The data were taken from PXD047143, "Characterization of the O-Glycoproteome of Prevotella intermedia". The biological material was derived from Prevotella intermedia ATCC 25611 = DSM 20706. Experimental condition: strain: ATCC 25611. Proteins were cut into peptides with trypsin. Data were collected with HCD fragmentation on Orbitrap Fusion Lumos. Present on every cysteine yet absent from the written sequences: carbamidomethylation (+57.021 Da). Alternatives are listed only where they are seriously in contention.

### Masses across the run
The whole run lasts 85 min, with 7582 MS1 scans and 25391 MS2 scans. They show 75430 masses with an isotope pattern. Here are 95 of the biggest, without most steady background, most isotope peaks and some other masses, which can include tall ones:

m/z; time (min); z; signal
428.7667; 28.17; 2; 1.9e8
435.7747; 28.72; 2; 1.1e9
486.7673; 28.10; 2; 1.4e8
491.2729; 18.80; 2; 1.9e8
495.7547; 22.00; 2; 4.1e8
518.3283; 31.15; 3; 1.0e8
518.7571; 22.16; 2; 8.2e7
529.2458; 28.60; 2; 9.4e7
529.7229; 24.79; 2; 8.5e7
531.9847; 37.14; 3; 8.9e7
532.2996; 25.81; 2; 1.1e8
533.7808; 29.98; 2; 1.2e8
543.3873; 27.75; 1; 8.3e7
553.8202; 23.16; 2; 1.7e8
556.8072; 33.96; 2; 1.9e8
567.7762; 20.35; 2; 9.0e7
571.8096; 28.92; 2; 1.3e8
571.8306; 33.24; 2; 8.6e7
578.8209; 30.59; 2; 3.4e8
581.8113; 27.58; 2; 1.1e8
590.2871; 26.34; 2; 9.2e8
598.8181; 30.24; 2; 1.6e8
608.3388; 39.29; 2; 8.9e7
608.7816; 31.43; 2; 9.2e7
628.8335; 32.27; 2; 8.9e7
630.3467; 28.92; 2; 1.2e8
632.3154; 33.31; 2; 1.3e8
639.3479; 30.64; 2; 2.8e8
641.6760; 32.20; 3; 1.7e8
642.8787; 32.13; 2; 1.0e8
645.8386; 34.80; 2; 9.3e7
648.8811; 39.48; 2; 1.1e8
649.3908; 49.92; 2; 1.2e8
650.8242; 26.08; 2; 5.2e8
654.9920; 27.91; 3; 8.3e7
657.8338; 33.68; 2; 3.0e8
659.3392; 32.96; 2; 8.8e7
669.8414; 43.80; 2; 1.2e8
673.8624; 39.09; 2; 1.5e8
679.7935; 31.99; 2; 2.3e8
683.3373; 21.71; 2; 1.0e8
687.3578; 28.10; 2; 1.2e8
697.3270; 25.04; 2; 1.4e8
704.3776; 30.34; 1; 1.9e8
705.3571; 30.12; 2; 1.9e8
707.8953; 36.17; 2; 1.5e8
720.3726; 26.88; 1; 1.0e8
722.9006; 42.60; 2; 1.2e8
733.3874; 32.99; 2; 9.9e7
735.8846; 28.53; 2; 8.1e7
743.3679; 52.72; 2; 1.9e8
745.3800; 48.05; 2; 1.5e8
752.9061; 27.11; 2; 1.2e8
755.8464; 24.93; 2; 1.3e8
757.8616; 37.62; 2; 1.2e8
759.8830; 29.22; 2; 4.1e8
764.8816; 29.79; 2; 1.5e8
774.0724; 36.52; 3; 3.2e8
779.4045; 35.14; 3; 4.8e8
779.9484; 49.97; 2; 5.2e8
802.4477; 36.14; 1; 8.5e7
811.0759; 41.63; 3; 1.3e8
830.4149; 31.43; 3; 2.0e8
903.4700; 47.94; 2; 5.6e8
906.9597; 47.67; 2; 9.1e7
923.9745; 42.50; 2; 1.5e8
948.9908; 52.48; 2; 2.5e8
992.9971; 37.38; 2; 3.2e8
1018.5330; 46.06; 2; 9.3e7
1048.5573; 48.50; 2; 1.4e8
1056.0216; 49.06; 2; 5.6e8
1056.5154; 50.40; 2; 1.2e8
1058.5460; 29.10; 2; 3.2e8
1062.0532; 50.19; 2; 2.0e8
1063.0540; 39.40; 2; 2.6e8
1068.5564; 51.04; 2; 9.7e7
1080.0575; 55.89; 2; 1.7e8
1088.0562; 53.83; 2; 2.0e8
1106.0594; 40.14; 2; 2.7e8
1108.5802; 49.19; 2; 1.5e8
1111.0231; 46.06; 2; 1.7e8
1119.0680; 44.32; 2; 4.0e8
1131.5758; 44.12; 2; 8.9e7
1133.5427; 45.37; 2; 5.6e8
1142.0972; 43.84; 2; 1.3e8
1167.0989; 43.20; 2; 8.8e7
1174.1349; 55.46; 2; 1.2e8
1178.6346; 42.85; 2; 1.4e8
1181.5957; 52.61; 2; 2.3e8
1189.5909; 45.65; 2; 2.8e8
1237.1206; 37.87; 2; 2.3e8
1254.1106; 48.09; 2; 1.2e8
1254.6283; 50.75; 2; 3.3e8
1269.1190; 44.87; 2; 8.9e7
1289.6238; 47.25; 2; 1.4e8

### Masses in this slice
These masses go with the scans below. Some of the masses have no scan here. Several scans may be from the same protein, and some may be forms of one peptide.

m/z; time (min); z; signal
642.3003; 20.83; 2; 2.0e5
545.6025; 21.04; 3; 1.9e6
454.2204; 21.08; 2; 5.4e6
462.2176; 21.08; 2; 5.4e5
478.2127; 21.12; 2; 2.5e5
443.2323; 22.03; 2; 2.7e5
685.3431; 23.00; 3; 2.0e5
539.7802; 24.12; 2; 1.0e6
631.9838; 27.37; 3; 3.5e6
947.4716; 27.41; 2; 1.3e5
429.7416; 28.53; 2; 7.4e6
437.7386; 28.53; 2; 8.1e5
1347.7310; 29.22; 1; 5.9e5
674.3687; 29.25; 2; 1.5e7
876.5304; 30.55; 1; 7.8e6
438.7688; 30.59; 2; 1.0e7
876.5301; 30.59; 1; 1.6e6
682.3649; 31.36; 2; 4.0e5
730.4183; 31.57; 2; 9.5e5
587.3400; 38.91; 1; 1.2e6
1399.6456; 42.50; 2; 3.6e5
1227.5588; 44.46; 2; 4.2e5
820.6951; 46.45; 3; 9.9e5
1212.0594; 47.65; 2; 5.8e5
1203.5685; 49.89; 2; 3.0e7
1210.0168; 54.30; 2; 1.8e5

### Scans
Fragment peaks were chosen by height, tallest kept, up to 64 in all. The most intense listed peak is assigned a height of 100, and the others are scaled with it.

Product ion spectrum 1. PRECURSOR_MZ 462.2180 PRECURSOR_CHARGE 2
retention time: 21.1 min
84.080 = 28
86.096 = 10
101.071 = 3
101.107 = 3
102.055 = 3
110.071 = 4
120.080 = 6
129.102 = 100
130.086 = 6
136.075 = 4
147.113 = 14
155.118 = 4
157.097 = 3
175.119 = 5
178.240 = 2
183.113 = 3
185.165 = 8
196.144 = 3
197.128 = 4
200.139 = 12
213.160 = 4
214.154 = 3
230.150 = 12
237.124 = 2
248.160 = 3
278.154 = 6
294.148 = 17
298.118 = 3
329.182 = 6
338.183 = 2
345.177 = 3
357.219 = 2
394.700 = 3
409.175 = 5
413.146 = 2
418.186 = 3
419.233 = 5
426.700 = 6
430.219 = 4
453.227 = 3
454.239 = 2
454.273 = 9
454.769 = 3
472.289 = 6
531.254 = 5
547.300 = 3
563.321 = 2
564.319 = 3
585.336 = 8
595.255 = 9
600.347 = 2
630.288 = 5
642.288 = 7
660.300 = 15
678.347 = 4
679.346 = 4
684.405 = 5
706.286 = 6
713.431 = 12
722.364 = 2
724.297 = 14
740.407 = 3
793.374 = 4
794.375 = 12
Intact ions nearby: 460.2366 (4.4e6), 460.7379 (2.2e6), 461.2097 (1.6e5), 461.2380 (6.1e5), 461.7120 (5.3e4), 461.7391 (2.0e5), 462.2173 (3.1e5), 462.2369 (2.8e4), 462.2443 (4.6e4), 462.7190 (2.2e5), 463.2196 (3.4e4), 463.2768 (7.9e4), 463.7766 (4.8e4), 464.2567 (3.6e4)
Proposed sequence: AKEWDM[+15.9949]K (secure)
Peak identities:
* 147.11 = y_1
* 294.15 = y_2
* 409.18 = y_3
* 595.26 = y_4
* 724.30 = y_5
* 426.70 = y_6 2+
* 200.14 = b_2
* 329.18 = b_3
* 630.29 = b_5
* 129.10 = y_1-H2O
* 130.09 = y_1-NH3
* 230.15 = y_2-CH4SO
* 345.18 = y_3-CH4SO
* 531.25 = y_4-CH4SO
* 660.30 = y_5-CH4SO
* 706.29 = y_5-H2O
* 394.70 = y_6-CH4SO 2+
* 418.19 = y_6-NH3 2+
* 183.11 = b_2-NH3
* 430.22 = precursor-CH4SO 2+
* 84.08 = immonium K-NH3
* 101.11 = immonium K
* 102.06 = immonium E

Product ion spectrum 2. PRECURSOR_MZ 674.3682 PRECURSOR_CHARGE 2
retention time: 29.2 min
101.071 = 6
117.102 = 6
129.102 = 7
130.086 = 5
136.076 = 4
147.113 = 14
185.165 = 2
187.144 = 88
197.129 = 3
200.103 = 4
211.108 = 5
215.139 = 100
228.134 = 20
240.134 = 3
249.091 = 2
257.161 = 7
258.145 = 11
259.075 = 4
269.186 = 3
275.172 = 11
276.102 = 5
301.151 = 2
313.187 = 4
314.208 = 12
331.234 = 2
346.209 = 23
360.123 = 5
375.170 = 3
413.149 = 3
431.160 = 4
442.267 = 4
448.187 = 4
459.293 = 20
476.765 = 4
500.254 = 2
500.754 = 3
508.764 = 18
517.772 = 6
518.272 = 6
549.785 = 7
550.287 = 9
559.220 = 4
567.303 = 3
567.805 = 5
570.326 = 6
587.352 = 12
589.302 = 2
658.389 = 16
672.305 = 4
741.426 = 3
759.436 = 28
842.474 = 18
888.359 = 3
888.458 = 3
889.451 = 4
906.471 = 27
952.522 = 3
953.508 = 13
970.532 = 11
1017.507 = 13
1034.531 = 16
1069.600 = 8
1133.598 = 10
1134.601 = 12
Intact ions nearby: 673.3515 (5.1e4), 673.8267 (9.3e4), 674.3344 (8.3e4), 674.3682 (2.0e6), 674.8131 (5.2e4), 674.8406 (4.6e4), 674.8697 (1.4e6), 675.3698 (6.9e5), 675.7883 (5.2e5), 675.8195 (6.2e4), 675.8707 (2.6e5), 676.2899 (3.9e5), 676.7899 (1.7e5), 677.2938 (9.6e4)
Proposed sequence: TLVQM[+15.9949]TAQLAQK (secure)
Peak identities:
* 147.11 = y_1
* 275.17 = y_2
* 346.21 = y_3
* 459.29 = y_4
* 587.35 = y_5
* 658.39 = y_6
* 759.44 = y_7
* 906.47 = y_8
* 1034.53 = y_9
* 517.77 = y_9 2+
* 1133.60 = y_10
* 567.30 = y_10 2+
* 215.14 = b_2
* 314.21 = b_3
* 442.27 = b_4
* 589.30 = b_5
* 889.45 = b_8
* 129.10 = y_1-H2O
* 130.09 = y_1-NH3
* 257.16 = y_2-H2O
* 258.15 = y_2-NH3
* 570.33 = y_5-NH3
* 741.43 = y_7-H2O
* 842.47 = y_8-CH4SO
* 888.46 = y_8-H2O
* 970.53 = y_9-CH4SO
* 1017.51 = y_9-NH3
* 508.76 = y_9-H2O 2+
* 1069.60 = y_10-CH4SO
* 197.13 = b_2-H2O
* 187.14 = a_2
* 200.10 = int. AQ
* 228.13 = int. VQ
* 249.09 = int. M[+15.9949]T
* 276.10 = int. QM[+15.9949]
* 301.15 = int. TAQ
* 313.19 = int. AQL
* 375.17 = int. VQM[+15.9949]
* 448.19 = int. QM[+15.9949]TA
* 101.07 = immonium Q
* 518.27 = y_9 2+ isotope
* 1134.60 = y_10 isotope

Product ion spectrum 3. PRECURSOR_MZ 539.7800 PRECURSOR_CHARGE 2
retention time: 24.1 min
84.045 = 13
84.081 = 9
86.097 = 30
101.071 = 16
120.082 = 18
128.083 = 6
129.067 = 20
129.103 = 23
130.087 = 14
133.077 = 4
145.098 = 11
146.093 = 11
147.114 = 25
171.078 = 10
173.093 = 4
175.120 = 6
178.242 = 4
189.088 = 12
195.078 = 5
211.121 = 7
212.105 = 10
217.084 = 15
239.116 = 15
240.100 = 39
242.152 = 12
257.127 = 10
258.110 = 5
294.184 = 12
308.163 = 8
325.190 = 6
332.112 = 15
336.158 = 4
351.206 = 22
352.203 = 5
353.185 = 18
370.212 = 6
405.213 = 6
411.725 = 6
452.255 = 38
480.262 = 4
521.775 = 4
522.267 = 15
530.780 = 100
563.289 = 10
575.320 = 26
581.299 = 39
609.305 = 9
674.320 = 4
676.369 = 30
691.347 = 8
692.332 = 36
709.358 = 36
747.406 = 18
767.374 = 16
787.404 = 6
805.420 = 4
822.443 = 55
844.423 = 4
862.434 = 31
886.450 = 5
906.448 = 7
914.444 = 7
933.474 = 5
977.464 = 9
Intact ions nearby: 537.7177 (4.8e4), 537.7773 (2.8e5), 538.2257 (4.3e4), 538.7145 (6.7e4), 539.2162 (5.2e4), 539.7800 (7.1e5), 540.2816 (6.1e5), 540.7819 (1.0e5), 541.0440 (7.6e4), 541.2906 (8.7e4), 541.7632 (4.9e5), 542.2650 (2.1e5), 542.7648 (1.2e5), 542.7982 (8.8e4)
Proposed sequence: QQLQETGFK (secure)
Peak identities:
* 147.11 = y_1
* 294.18 = y_2
* 351.21 = y_3
* 452.26 = y_4
* 581.30 = y_5
* 709.36 = y_6
* 822.44 = y_7
* 411.73 = y_7 2+
* 257.13 = b_2
* 370.21 = b_3
* 129.10 = y_1-H2O
* 130.09 = y_1-NH3
* 563.29 = y_5-H2O
* 691.35 = y_6-H2O
* 692.33 = y_6-NH3
* 805.42 = y_7-NH3
* 933.47 = y_8-NH3
* 239.12 = b_2-H2O
* 240.10 = b_2-NH3
* 352.20 = b_3-H2O
* 353.19 = b_3-NH3
* 480.26 = b_4-H2O
* 609.31 = b_5-H2O
* 767.37 = b_7-H2O
* 914.44 = b_8-H2O
* 101.07 = a_1
* 530.78 = precursor-H2O 2+
* 242.15 = int. QL
* 258.11 = int. QE
* 84.05 = immonium E-H2O
* 84.08 = immonium K-NH3
* 86.10 = immonium L/I
* 120.08 = immonium F

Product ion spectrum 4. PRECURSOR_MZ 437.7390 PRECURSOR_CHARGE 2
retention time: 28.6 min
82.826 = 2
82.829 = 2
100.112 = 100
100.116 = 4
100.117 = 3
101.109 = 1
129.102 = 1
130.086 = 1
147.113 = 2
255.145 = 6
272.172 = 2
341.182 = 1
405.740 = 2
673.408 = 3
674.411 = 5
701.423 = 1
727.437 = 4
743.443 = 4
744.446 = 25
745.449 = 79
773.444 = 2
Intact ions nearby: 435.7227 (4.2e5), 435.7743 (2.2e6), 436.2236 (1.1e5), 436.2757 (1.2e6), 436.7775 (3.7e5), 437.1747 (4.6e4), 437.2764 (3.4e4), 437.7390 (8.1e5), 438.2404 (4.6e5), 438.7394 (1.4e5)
Proposed sequence: M[+15.9949]PQLIEK (probable)
Peak identities:
* 147.11 = y_1
* 727.44 = y_6
* 129.10 = y_1-H2O
* 130.09 = y_1-NH3
* 405.74 = precursor-CH4SO 2+
* 101.11 = immonium K

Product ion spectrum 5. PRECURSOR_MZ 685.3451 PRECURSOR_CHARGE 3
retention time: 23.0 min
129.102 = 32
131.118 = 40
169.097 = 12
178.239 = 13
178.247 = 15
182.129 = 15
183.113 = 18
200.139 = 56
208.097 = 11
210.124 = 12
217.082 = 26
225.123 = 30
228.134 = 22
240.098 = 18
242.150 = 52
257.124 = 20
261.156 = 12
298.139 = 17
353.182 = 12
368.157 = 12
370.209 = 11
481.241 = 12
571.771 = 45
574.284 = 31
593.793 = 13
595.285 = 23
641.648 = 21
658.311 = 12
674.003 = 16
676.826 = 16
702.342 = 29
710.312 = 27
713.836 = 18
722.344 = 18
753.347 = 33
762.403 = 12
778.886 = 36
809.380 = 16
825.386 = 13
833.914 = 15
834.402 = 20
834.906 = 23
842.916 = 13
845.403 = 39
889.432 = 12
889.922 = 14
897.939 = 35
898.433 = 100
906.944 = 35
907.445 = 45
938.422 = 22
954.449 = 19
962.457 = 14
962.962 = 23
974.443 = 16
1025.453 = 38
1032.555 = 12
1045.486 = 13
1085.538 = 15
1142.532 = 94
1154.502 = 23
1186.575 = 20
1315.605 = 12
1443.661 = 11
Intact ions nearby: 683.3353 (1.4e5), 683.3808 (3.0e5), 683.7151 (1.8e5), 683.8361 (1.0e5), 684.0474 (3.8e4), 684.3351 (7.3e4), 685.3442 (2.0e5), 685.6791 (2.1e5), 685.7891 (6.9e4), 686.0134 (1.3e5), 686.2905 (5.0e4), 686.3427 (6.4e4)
Proposed sequence: LQQQLQETGFKGEEM[+31.9898]KK (probable)
Peak identities:
* 753.35 = y_6
* 1085.54 = y_9
* 1186.58 = y_10
* 593.79 = y_10 2+
* 658.31 = y_11 2+
* 722.34 = y_12 2+
* 778.89 = y_13 2+
* 842.92 = y_14 2+
* 906.94 = y_15 2+
* 242.15 = b_2
* 370.21 = b_3
* 129.10 = y_1-H2O
* 713.84 = y_12-NH3 2+
* 833.91 = y_14-H2O 2+
* 834.40 = y_14-NH3 2+
* 897.94 = y_15-H2O 2+
* 898.43 = y_15-NH3 2+
* 962.46 = y_16-NH3 2+
* 225.12 = b_2-NH3
* 353.18 = b_3-NH3
* 481.24 = b_4-NH3
* 834.91 = y_14-NH3 2+ isotope
* 907.45 = y_15 2+ isotope
* 962.96 = y_16-NH3 2+ isotope

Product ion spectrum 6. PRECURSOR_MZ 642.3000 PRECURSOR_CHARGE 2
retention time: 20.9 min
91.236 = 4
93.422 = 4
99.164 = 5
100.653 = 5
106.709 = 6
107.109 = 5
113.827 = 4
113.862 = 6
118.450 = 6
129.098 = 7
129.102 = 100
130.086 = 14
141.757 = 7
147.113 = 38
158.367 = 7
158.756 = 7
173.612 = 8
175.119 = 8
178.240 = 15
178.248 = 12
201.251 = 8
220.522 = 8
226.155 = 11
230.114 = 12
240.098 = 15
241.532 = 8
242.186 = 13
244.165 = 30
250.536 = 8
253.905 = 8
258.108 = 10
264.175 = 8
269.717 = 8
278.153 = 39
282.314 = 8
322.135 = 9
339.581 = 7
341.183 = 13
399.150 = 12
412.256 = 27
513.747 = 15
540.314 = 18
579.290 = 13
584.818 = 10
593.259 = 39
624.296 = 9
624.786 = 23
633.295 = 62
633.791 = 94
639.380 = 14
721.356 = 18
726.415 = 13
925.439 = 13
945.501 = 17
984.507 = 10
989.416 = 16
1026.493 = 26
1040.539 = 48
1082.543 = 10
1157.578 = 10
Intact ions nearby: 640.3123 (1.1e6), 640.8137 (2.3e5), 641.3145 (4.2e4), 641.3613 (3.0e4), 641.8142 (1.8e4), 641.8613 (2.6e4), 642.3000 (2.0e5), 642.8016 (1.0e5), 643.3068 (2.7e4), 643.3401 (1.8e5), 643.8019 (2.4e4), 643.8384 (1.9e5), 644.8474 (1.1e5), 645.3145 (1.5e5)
Proposed sequence: QETGFKGEEMK (secure)
Peak identities:
* 147.11 = y_1
* 278.15 = y_2
* 593.26 = y_5
* 721.36 = y_6
* 925.44 = y_8
* 1026.49 = y_9
* 513.75 = y_9 2+
* 258.11 = b_2
* 129.10 = y_1-H2O
* 130.09 = y_1-NH3
* 240.10 = b_2-H2O
* 399.15 = b_4-NH3
* 989.42 = b_9-NH3
* 230.11 = a_2
* 633.30 = precursor-H2O 2+
* 633.79 = precursor-NH3 2+

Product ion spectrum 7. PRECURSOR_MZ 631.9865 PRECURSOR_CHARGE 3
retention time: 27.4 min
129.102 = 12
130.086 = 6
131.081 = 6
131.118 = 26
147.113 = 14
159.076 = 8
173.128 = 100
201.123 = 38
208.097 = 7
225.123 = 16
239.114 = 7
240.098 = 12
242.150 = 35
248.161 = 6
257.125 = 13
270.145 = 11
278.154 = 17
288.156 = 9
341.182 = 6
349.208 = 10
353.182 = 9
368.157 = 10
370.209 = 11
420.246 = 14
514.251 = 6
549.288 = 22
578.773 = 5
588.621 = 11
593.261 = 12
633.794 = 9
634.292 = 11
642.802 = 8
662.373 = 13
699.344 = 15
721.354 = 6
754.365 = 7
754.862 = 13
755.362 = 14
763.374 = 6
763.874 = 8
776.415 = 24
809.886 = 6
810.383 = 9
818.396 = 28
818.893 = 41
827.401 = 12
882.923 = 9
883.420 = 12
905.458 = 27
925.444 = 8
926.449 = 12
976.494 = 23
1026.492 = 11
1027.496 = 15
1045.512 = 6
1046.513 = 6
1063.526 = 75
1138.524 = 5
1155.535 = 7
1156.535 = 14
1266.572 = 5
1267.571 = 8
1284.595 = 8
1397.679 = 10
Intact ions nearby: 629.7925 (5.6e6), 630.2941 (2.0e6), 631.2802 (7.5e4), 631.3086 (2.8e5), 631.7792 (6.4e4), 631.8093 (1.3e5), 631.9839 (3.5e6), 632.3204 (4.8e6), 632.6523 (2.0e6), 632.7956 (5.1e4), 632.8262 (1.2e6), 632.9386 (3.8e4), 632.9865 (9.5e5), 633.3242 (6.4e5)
Compared with scan 6, the neutral mass is about 610.35 Da heavier. Recurring here: that scan's y_1, y_2, y_5, y_6, y_8 and y_9.
Proposed sequence: LQQQLQETGFKGEEMK (secure)
Peak identities:
* 147.11 = y_1
* 278.15 = y_2
* 593.26 = y_5
* 721.35 = y_6
* 925.44 = y_8
* 1026.49 = y_9
* 1155.54 = y_10
* 242.15 = b_2
* 370.21 = b_3
* 129.10 = y_1-H2O
* 130.09 = y_1-NH3
* 1266.57 = y_11-NH3
* 754.37 = y_13-NH3 2+
* 225.12 = b_2-NH3
* 353.18 = b_3-NH3
* 754.86 = y_13-NH3 2+ isotope
* 755.36 = y_13-NH3 2+ 2nd isotope

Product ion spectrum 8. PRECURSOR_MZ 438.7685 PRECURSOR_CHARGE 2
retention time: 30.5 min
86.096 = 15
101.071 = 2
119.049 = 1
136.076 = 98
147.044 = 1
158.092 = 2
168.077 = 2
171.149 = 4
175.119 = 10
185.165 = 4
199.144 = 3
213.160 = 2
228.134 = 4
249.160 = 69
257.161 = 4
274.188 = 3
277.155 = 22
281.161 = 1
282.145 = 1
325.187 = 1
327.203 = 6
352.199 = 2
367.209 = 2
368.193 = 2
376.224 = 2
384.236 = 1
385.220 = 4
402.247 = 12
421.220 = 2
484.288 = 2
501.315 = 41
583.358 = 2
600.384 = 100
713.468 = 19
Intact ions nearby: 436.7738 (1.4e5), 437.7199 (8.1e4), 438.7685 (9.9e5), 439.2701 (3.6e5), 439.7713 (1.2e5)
Proposed sequence: YLVVQVR (secure)
Peak identities:
* 175.12 = y_1
* 274.19 = y_2
* 402.25 = y_3
* 501.32 = y_4
* 600.38 = y_5
* 713.47 = y_6
* 277.16 = b_2
* 376.22 = b_3
* 158.09 = y_1-NH3
* 257.16 = y_2-NH3
* 384.24 = y_3-H2O
* 385.22 = y_3-NH3
* 484.29 = y_4-NH3
* 583.36 = y_5-NH3
* 249.16 = a_2
* 171.15 = int. VV-CO
* 185.17 = int. LV-CO
* 199.14 = int. VV
* 213.16 = int. LV
* 228.13 = int. VQ
* 327.20 = int. VVQ
* 86.10 = immonium L/I
* 101.07 = immonium Q
* 136.08 = immonium Y

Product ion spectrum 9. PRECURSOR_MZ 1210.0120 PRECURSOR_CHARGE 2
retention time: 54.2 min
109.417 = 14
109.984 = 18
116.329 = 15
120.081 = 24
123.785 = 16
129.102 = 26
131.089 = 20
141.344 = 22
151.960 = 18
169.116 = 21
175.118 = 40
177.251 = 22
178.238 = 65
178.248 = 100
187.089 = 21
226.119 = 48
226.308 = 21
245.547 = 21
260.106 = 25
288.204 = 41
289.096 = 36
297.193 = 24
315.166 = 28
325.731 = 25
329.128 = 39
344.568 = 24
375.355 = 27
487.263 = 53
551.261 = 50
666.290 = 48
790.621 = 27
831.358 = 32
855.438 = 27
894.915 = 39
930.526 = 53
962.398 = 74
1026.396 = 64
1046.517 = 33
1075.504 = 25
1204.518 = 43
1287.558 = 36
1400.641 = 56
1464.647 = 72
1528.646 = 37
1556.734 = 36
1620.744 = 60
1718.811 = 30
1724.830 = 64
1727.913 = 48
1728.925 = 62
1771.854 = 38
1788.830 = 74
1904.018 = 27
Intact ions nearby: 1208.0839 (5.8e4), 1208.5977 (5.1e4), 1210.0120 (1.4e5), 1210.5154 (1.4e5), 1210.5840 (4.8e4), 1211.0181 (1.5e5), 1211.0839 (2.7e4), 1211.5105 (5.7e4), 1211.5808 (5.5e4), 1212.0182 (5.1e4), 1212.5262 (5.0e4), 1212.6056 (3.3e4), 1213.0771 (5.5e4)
Proposed sequence: MAGCFPAGVLM[+15.9949]EIMNDDGTM[+15.9949]AR (probable)
Peak identities:
* 175.12 = y_1
* 551.26 = y_5
* 666.29 = y_6
* 1026.40 = y_9
* 1528.65 = y_13
* 260.11 = b_3
* 487.26 = y_5-CH4SO
* 831.36 = y_8-CH4SO
* 962.40 = y_9-CH4SO
* 1464.65 = y_13-CH4SO
* 1620.74 = y_15-CH4SO
* 1788.83 = y_17-CH4SO
* 120.08 = immonium F

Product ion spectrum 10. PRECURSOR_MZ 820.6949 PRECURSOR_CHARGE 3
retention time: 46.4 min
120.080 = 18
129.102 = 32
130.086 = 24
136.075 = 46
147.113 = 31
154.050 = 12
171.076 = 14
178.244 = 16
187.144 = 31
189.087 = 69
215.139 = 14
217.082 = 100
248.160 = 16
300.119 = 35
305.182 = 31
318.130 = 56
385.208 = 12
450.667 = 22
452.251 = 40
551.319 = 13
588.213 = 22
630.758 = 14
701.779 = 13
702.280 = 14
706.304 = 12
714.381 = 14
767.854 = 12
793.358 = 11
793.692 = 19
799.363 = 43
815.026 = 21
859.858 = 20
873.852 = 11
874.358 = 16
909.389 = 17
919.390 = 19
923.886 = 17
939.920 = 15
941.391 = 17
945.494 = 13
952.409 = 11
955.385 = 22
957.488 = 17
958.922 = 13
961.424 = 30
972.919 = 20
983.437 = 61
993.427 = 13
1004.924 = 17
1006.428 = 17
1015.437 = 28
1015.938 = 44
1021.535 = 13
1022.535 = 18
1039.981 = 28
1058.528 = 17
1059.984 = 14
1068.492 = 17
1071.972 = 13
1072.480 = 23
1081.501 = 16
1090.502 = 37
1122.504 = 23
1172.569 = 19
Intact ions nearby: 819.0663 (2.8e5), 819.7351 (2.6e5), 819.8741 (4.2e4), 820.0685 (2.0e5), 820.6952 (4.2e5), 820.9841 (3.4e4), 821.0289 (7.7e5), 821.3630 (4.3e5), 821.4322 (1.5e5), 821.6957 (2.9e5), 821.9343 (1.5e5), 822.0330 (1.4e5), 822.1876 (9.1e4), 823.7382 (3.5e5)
Proposed sequence: SETISTQDM[+15.9949]QLNTGWYVFGTK and a calcium ion in place of two protons (+37.947 Da), position not fixed by the fragments (probable)
Peak identities:
* 147.11 = y_1
* 248.16 = y_2
* 305.18 = y_3
* 452.25 = y_4
* 551.32 = y_5
* 714.38 = y_6
* 957.49 = y_8
* 1058.53 = y_9
* 1172.57 = y_10
* 1015.44 = y_17 2+
* 1071.97 = y_18 2+
* 1122.50 = y_19 2+
* 217.08 = b_2
* 318.13 = b_3
* 129.10 = y_1-H2O
* 130.09 = y_1-NH3
* 983.44 = y_17-CH4SO 2+
* 1006.43 = y_17-H2O 2+
* 1039.98 = y_18-CH4SO 2+
* 1090.50 = y_19-CH4SO 2+
* 300.12 = b_3-H2O
* 189.09 = a_2
* 799.36 = precursor-CH4SO 3+
* 815.03 = precursor-NH3 3+
* 187.14 = int. TI-CO
* 215.14 = int. TI
* 120.08 = immonium F
* 136.08 = immonium Y
* 1015.94 = y_17 2+ isotope
* 1072.48 = y_18 2+ isotope

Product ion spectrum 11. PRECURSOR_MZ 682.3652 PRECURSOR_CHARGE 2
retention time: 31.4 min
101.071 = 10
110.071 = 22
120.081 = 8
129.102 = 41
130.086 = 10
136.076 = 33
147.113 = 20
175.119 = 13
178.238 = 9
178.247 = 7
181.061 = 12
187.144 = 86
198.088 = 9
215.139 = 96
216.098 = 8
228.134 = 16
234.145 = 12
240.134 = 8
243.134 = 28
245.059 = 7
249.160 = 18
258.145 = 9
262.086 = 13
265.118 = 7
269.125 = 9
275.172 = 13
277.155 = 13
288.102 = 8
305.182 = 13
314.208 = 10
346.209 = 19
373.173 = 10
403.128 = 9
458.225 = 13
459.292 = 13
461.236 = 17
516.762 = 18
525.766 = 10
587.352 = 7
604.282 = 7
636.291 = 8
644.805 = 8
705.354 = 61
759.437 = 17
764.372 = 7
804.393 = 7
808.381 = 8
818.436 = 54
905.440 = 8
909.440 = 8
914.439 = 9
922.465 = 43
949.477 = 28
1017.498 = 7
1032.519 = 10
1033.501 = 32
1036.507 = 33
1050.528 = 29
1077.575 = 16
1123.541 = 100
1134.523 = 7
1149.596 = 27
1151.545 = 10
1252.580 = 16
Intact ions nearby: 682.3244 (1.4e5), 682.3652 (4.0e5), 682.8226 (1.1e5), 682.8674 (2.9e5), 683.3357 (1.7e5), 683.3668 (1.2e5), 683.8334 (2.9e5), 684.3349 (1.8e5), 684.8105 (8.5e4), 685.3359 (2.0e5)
Compared with scan 2, the neutral mass is about 15.99 Da heavier. Recurring here: scan 2's b_2, b_3, y_1, y_2, y_3, y_4, y_5 and y_7. Shifted by that mass, divided by the ion's charge: scan 2's b_8 to 905.44, y_8 to 922.47, y_9 to 1050.53, y_9 2+ to 525.77, y_10 to 1149.60.
Proposed sequence: TLVQM[+31.9898]TAQLAQK (probable)
Peak identities:
* 147.11 = y_1
* 275.17 = y_2
* 346.21 = y_3
* 459.29 = y_4
* 587.35 = y_5
* 759.44 = y_7
* 922.47 = y_8
* 1050.53 = y_9
* 525.77 = y_9 2+
* 1149.60 = y_10
* 215.14 = b_2
* 314.21 = b_3
* 905.44 = b_8
* 129.10 = y_1-H2O
* 130.09 = y_1-NH3
* 258.15 = y_2-NH3
* 1032.52 = y_9-H2O
* 1033.50 = y_9-NH3
* 516.76 = y_9-H2O 2+
* 187.14 = a_2
* 101.07 = immonium Q

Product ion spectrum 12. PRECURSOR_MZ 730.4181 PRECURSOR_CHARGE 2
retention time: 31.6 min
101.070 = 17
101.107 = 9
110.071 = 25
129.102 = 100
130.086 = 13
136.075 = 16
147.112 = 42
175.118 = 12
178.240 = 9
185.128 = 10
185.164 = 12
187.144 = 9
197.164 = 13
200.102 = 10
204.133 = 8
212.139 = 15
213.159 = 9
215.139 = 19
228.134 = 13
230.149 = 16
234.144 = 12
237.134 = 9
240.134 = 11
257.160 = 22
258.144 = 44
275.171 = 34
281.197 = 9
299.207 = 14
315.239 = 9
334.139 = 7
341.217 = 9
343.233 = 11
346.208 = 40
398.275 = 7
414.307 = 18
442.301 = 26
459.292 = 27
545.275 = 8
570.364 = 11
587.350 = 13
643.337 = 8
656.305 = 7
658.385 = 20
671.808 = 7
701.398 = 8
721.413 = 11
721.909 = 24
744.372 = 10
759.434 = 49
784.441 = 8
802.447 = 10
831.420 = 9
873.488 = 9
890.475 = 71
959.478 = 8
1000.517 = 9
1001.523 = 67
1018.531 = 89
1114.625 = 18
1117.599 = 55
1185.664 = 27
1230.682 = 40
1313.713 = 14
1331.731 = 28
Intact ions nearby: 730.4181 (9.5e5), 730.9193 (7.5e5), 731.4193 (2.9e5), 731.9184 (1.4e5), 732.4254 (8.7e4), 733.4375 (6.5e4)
Relative to scan 11, this peptide measures about 96.11 Da heavier. Shared peaks include scan 11's y_1, y_2, y_3, y_4, y_5 and y_7.
Proposed sequence: KTLVQMTAQLAQK (secure)
Peak identities:
* 147.11 = y_1
* 275.17 = y_2
* 346.21 = y_3
* 459.29 = y_4
* 587.35 = y_5
* 658.39 = y_6
* 759.43 = y_7
* 890.48 = y_8
* 1018.53 = y_9
* 1117.60 = y_10
* 1230.68 = y_11
* 1331.73 = y_12
* 230.15 = b_2
* 343.23 = b_3
* 442.30 = b_4
* 570.36 = b_5
* 701.40 = b_6
* 802.45 = b_7
* 873.49 = b_8
* 1114.63 = b_10
* 1185.66 = b_11
* 1313.71 = b_12
* 129.10 = y_1-H2O
* 130.09 = y_1-NH3
* 257.16 = y_2-H2O
* 258.14 = y_2-NH3
* 1000.52 = y_9-H2O
* 212.14 = b_2-H2O
* 784.44 = b_7-H2O
* 101.11 = a_1
* 315.24 = a_3
* 414.31 = a_4
* 721.41 = precursor-H2O 2+
* 721.91 = precursor-NH3 2+
* 185.13 = int. LA
* 185.16 = int. LV-CO
* 187.14 = int. TL-CO
* 200.10 = int. AQ
* 213.16 = int. LV
* 215.14 = int. TL
* 228.13 = int. VQ
* 341.22 = int. LVQ
* 101.07 = immonium Q

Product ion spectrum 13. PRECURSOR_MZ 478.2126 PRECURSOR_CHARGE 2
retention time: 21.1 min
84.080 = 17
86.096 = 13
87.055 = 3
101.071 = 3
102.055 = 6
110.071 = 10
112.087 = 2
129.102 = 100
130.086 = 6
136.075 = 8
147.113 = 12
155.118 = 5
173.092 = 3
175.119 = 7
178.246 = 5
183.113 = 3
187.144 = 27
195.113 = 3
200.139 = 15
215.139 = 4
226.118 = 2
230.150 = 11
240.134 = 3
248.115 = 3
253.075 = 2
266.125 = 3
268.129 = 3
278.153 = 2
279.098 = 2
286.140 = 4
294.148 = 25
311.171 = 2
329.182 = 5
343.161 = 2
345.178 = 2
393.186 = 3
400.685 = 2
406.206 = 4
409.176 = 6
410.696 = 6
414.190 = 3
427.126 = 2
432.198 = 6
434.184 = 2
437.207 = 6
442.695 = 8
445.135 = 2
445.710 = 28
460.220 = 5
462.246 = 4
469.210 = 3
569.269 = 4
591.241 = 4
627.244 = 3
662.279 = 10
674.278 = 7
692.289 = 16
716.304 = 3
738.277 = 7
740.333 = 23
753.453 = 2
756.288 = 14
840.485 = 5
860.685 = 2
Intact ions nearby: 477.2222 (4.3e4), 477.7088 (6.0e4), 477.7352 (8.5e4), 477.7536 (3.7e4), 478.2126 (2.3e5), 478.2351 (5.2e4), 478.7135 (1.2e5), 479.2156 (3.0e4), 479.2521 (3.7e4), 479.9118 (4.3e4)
Relative to scan 1, this peptide measures about 31.99 Da heavier. The peaks in common include that scan's b_2, b_3, y_1, y_2 and y_3. Moved by the same mass, divided by the ion's charge: that scan's b_5 to 662.28, y_4 to 627.24, y_5 to 756.29, y_6 2+ to 442.70.
Proposed sequence: AKEW[+31.9898]DM[+15.9949]K (probable)
Peak identities:
* 147.11 = y_1
* 294.15 = y_2
* 409.18 = y_3
* 627.24 = y_4
* 756.29 = y_5
* 442.70 = y_6 2+
* 200.14 = b_2
* 329.18 = b_3
* 662.28 = b_5
* 129.10 = y_1-H2O
* 130.09 = y_1-NH3
* 230.15 = y_2-CH4SO
* 345.18 = y_3-CH4SO
* 692.29 = y_5-CH4SO
* 738.28 = y_5-H2O
* 410.70 = y_6-CH4SO 2+
* 434.18 = y_6-NH3 2+
* 183.11 = b_2-NH3
* 311.17 = b_3-H2O
* 469.21 = precursor-H2O 2+
* 591.24 = int. KEW[+31.9898]D
* 84.08 = immonium K-NH3
* 102.06 = immonium E

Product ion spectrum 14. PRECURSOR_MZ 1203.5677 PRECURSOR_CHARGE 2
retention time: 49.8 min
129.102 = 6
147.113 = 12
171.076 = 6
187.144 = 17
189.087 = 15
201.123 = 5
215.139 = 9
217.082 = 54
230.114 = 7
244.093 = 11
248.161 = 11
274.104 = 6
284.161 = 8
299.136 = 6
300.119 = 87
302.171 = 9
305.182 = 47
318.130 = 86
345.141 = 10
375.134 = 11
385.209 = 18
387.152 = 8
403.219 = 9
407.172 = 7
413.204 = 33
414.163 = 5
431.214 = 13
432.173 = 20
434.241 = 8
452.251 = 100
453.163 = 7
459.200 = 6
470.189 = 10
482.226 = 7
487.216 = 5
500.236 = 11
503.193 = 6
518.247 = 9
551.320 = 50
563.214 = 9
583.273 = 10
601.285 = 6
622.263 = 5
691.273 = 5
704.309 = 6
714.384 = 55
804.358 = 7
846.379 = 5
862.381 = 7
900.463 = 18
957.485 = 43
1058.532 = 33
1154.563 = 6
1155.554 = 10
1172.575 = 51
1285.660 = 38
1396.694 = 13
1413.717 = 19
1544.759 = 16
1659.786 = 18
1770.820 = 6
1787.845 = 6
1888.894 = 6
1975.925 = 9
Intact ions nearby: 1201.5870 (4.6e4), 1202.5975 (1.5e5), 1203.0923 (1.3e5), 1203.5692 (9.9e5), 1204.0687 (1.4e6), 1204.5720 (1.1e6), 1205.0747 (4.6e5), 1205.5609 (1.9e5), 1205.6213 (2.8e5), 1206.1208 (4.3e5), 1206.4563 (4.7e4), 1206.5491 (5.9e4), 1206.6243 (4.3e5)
Relative to scan 10, this peptide measures about 53.94 Da lighter. Recurring here: that scan's y_2, y_3, y_4, y_5, y_6, y_8, y_9 and y_10.
Proposed sequence: SETISTQDMQLNTGWYVFGTK (secure)
Peak identities:
* 147.11 = y_1
* 248.16 = y_2
* 305.18 = y_3
* 452.25 = y_4
* 551.32 = y_5
* 714.38 = y_6
* 900.46 = y_7
* 957.49 = y_8
* 1058.53 = y_9
* 1172.58 = y_10
* 1285.66 = y_11
* 1413.72 = y_12
* 1544.76 = y_13
* 1659.79 = y_14
* 1787.85 = y_15
* 1888.89 = y_16
* 1975.93 = y_17
* 217.08 = b_2
* 318.13 = b_3
* 431.21 = b_4
* 518.25 = b_5
* 862.38 = b_8
* 129.10 = y_1-H2O
* 434.24 = y_4-H2O
* 1154.56 = y_10-H2O
* 1155.55 = y_10-NH3
* 1396.69 = y_12-NH3
* 1770.82 = y_15-NH3
* 300.12 = b_3-H2O
* 413.20 = b_4-H2O
* 500.24 = b_5-H2O
* 601.29 = b_6-H2O
* 189.09 = a_2
* 403.22 = a_4
* 187.14 = int. TI-CO
* 201.12 = int. IS
* 215.14 = int. TI
* 230.11 = int. TQ
* 244.09 = int. QD
* 284.16 = int. TIS-H2O
* 302.17 = int. TIS
* 345.14 = int. TQD
* 375.13 = int. QDM
* 407.17 = int. GWY
* 432.17 = int. STQD
* 459.20 = int. NTGW
* 503.19 = int. QDMQ

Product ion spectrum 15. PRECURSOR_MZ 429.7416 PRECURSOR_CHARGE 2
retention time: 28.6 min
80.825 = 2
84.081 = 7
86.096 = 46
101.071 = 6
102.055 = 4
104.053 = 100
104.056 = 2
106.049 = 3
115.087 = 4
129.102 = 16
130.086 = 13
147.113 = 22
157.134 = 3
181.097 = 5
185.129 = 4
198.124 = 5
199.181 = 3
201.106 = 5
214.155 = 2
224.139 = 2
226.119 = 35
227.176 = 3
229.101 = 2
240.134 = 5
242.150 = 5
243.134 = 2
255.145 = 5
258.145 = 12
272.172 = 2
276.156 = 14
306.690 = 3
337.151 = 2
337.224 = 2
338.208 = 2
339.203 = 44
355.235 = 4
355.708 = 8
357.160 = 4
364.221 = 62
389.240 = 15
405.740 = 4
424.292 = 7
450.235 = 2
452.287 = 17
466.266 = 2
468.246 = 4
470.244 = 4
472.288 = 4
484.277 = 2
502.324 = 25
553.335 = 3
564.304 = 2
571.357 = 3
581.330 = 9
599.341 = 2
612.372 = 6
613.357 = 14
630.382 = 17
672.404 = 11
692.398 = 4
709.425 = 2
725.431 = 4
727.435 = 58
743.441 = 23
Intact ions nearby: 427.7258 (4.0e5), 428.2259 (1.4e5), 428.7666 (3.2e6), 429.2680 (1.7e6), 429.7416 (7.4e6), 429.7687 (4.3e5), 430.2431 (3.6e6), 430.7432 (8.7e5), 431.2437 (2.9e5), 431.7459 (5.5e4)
Proposed sequence: MPQLIEK (secure)
Peak identities:
* 147.11 = y_1
* 276.16 = y_2
* 389.24 = y_3
* 502.32 = y_4
* 630.38 = y_5
* 727.44 = y_6
* 364.22 = y_6 2+
* 229.10 = b_2
* 357.16 = b_3
* 470.24 = b_4
* 129.10 = y_1-H2O
* 130.09 = y_1-NH3
* 258.15 = y_2-H2O
* 612.37 = y_5-H2O
* 613.36 = y_5-NH3
* 306.69 = y_5-H2O 2+
* 709.43 = y_6-H2O
* 355.71 = y_6-NH3 2+
* 201.11 = a_2
* 198.12 = int. PQ-CO
* 199.18 = int. LI-CO
* 214.16 = int. QL-CO
* 226.12 = int. PQ
* 227.18 = int. LI
* 242.15 = int. QL
* 243.13 = int. IE
* 339.20 = int. PQL
* 355.24 = int. QLI
* 452.29 = int. PQLI
* 484.28 = int. QLIE
* 581.33 = int. PQLIE
* 84.08 = immonium K-NH3
* 86.10 = immonium L/I
* 101.07 = immonium Q
* 102.06 = immonium E
* 104.05 = immonium M

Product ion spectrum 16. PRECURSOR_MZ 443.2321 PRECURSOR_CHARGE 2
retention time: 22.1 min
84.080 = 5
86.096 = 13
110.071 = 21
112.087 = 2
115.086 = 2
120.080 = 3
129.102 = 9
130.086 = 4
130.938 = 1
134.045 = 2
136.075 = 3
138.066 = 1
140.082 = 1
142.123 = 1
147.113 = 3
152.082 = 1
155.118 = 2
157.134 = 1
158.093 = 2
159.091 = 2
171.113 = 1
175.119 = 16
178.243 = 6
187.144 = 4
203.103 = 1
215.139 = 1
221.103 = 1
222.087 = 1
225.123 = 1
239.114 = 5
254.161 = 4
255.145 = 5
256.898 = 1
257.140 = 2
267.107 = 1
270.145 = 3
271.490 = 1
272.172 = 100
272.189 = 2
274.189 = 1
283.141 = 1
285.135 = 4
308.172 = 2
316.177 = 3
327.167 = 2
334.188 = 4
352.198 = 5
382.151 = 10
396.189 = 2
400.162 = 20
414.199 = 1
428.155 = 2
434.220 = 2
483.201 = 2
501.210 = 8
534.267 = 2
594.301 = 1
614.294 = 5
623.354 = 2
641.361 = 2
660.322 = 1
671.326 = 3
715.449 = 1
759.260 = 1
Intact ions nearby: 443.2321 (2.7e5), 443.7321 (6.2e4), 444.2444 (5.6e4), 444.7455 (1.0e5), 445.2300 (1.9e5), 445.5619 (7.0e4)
Proposed sequence: LTHFDPR (probable)
Peak identities:
* 175.12 = y_1
* 272.17 = y_2
* 534.27 = y_4
* 671.33 = y_5
* 215.14 = b_2
* 352.20 = b_3
* 614.29 = b_5
* 158.09 = y_1-NH3
* 254.16 = y_2-H2O
* 255.15 = y_2-NH3
* 334.19 = b_3-H2O
* 187.14 = a_2
* 221.10 = int. TH-H2O
* 239.11 = int. TH
* 257.14 = int. HF-CO
* 285.14 = int. HF
* 400.16 = int. HFD
* 501.21 = int. THFD
* 86.10 = immonium L/I
* 110.07 = immonium H
* 112.09 = immonium R-NH3
* 120.08 = immonium F

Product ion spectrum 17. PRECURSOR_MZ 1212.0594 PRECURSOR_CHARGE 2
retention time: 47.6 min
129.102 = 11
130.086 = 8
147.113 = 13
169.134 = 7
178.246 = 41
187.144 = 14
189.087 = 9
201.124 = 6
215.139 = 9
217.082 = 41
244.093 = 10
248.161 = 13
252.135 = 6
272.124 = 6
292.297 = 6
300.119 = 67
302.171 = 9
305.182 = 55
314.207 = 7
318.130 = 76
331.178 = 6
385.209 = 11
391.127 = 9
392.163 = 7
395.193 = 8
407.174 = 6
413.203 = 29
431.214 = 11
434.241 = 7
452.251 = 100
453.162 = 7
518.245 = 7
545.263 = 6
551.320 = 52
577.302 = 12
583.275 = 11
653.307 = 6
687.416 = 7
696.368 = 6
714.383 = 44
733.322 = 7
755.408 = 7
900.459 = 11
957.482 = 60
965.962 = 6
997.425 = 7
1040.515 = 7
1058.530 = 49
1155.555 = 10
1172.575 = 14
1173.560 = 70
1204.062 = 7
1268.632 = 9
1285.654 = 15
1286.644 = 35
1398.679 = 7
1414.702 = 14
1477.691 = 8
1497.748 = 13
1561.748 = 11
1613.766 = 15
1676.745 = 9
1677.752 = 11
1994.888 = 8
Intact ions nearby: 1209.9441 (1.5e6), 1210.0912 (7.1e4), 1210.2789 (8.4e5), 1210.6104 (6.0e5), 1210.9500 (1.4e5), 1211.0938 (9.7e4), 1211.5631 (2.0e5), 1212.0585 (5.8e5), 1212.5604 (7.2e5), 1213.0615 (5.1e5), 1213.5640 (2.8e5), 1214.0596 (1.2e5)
Relative to scan 14, the neutral mass is about 16.98 Da heavier. Recurring here: scan 14's y_2, y_3, y_4, y_5, y_6, y_7, y_8 and y_9. Moved by the same mass: that scan's y_13 to 1561.75.
Proposed sequence: SETISTQDM[+15.9949]QLN[+0.9840]TGWYVFGTK (favoured); alternatively SETISTQDM[+15.9949]Q[+0.9840]LNTGWYVFGTK (outside chance)
The doubt is over which residue is modified.
Peak identities, taking the likeliest candidate:
* 147.11 = y_1
* 248.16 = y_2
* 305.18 = y_3
* 452.25 = y_4
* 551.32 = y_5
* 714.38 = y_6
* 900.46 = y_7
* 957.48 = y_8
* 1058.53 = y_9
* 1173.56 = y_10
* 1286.64 = y_11
* 1414.70 = y_12
* 1561.75 = y_13
* 217.08 = b_2
* 318.13 = b_3
* 431.21 = b_4
* 518.25 = b_5
* 129.10 = y_1-H2O
* 130.09 = y_1-NH3
* 434.24 = y_4-H2O
* 696.37 = y_6-H2O
* 1040.52 = y_9-H2O
* 1155.56 = y_10-H2O
* 1268.63 = y_11-H2O
* 1497.75 = y_13-CH4SO
* 300.12 = b_3-H2O
* 413.20 = b_4-H2O
* 189.09 = a_2
* 187.14 = int. TI-CO
* 201.12 = int. IS
* 215.14 = int. TI
* 244.09 = int. QD
* 302.17 = int. TIS
* 391.13 = int. QDM[+15.9949]
* 407.17 = int. GWY

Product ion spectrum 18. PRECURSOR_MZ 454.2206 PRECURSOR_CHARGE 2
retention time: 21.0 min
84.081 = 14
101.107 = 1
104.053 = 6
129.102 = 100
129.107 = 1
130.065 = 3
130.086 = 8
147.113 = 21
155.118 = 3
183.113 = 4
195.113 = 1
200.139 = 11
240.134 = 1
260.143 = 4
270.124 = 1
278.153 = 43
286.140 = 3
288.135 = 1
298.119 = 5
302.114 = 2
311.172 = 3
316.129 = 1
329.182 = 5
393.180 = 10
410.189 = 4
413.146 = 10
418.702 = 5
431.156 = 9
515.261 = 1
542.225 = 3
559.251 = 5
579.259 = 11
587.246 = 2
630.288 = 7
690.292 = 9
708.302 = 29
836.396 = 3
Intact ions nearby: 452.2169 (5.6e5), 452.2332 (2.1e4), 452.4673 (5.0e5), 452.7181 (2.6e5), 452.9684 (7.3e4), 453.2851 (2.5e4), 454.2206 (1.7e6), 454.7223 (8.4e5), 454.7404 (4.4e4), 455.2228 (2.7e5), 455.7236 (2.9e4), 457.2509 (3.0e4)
Relative to scan 1, the neutral mass is about 15.99 Da lighter. The peaks in common include scan 1's b_2, b_3, b_5 and y_1. Shifted by that mass, divided by the ion's charge: scan 1's y_2 to 278.15, y_3 to 393.18, y_4 to 579.26, y_5 to 708.30, y_6 2+ to 418.70.
Proposed sequence: AKEWDMK (secure)
Peak identities:
* 147.11 = y_1
* 278.15 = y_2
* 393.18 = y_3
* 579.26 = y_4
* 708.30 = y_5
* 836.40 = y_6
* 418.70 = y_6 2+
* 200.14 = b_2
* 329.18 = b_3
* 515.26 = b_4
* 630.29 = b_5
* 129.10 = y_1-H2O
* 130.09 = y_1-NH3
* 260.14 = y_2-H2O
* 690.29 = y_5-H2O
* 410.19 = y_6-NH3 2+
* 183.11 = b_2-NH3
* 311.17 = b_3-H2O
* 288.14 = int. EW-CO
* 298.12 = int. EW-H2O
* 302.11 = int. WD
* 316.13 = int. EW
* 413.15 = int. EWD-H2O
* 431.16 = int. EWD
* 559.25 = int. KEWD
* 84.08 = immonium K-NH3
* 101.11 = immonium K
* 104.05 = immonium M

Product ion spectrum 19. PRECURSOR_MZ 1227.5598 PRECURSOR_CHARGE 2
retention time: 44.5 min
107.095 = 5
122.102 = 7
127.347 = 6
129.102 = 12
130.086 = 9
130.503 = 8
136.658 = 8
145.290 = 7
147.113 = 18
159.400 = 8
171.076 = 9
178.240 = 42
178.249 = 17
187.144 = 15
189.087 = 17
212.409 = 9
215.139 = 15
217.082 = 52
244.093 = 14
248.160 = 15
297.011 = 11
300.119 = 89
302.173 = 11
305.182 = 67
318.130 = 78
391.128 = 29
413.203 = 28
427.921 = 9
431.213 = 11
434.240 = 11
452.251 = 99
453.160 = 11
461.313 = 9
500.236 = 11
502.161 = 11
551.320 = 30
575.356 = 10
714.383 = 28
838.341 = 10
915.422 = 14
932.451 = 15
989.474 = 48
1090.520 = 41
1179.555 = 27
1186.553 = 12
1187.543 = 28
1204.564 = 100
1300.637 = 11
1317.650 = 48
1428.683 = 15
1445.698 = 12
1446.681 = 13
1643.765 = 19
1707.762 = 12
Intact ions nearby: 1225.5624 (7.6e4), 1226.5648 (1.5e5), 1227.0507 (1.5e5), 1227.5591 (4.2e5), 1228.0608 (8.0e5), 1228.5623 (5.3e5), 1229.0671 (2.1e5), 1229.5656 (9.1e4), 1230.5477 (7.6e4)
Compared with scan 10, the neutral mass is about 5.96 Da lighter. Recurring here: that scan's b_2, b_3, y_1, y_2, y_3, y_4, y_5 and y_6.
Proposed sequence: SETISTQDM[+15.9949]QLNTGW[+31.9898]YVFGTK (probable)
Peak identities:
* 147.11 = y_1
* 248.16 = y_2
* 305.18 = y_3
* 452.25 = y_4
* 551.32 = y_5
* 714.38 = y_6
* 932.45 = y_7
* 989.47 = y_8
* 1090.52 = y_9
* 1204.56 = y_10
* 1317.65 = y_11
* 1445.70 = y_12
* 1707.76 = y_14
* 217.08 = b_2
* 318.13 = b_3
* 431.21 = b_4
* 129.10 = y_1-H2O
* 130.09 = y_1-NH3
* 434.24 = y_4-H2O
* 915.42 = y_7-NH3
* 1186.55 = y_10-H2O
* 1187.54 = y_10-NH3
* 1428.68 = y_12-NH3
* 1643.77 = y_14-CH4SO
* 300.12 = b_3-H2O
* 413.20 = b_4-H2O
* 500.24 = b_5-H2O
* 189.09 = a_2
* 187.14 = int. TI-CO
* 215.14 = int. TI
* 244.09 = int. QD
* 302.17 = int. TIS
* 391.13 = int. QDM[+15.9949]

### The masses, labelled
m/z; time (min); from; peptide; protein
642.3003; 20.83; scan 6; QETGFKGEEMK; Lipoprotein (A0A0T7AN79)
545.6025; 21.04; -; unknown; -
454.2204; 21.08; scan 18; AKEWDMK; ribBA
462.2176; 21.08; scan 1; AKEWDM[+15.9949]K; ribBA
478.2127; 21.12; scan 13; AKEW[+31.9898]DM[+15.9949]K; ribBA
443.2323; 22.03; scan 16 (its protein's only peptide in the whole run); LTHFDPR; ADP-ribosylglycohydrolase family protein (A0A2M8MBI5) (rests on one peptide)
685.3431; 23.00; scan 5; LQQQLQETGFKGEEM[+31.9898]KK; Lipoprotein (A0A0T7AN79)
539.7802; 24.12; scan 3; QQLQETGFK; Lipoprotein (A0A0T7AN79)
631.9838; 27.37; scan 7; LQQQLQETGFKGEEMK; Lipoprotein (A0A0T7AN79)
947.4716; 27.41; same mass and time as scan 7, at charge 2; LQQQLQETGFKGEEMK; Lipoprotein (A0A0T7AN79)
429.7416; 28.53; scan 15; MPQLIEK; ribBA
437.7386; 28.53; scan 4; M[+15.9949]PQLIEK; ribBA
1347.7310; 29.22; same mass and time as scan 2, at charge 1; TLVQM[+15.9949]TAQLAQK; Lipoprotein (A0A0T7AN79)
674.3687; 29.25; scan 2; TLVQM[+15.9949]TAQLAQK; Lipoprotein (A0A0T7AN79)
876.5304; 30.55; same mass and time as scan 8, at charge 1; YLVVQVR; Lipoprotein (A0A0T7AN79)
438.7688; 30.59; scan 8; YLVVQVR; Lipoprotein (A0A0T7AN79)
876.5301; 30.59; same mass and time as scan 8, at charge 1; YLVVQVR; Lipoprotein (A0A0T7AN79)
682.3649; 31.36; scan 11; TLVQM[+31.9898]TAQLAQK; Lipoprotein (A0A0T7AN79)
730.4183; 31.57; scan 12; KTLVQMTAQLAQK; Lipoprotein (A0A0T7AN79)
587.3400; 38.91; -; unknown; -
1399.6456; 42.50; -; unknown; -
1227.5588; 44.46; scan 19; SETISTQDM[+15.9949]QLNTGW[+31.9898]YVFGTK; Lipoprotein (A0A0T7AN79)
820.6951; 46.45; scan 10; SETISTQDM[+15.9949]QLNTGWYVFGTK and a calcium ion in place of two protons (+37.947 Da), position not fixed by the fragments; Lipoprotein (A0A0T7AN79)
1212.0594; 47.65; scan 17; SETISTQDM[+15.9949]QLN[+0.9840]TGWYVFGTK (site uncertain); Lipoprotein (A0A0T7AN79)
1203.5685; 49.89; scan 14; SETISTQDMQLNTGWYVFGTK; Lipoprotein (A0A0T7AN79)
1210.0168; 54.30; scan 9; MAGCFPAGVLM[+15.9949]EIMNDDGTM[+15.9949]AR; ribBA

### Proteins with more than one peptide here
- Scans 1, 4, 9, 13, 15 and 18: 3 peptides of Riboflavin biosynthesis protein RibBA (ribBA, A0A2A6EET6). These scans cover residues 156-191 of its 402 residues.
- Scans 2, 3, 5, 6, 7, 8, 10, 11, 12, 14, 17 and 19: 8 peptides of Lipoprotein (CTI16_02160, A0A0T7AN79). These scans cover residues 105-133, 197-217 and 296-302 of its 302 residues.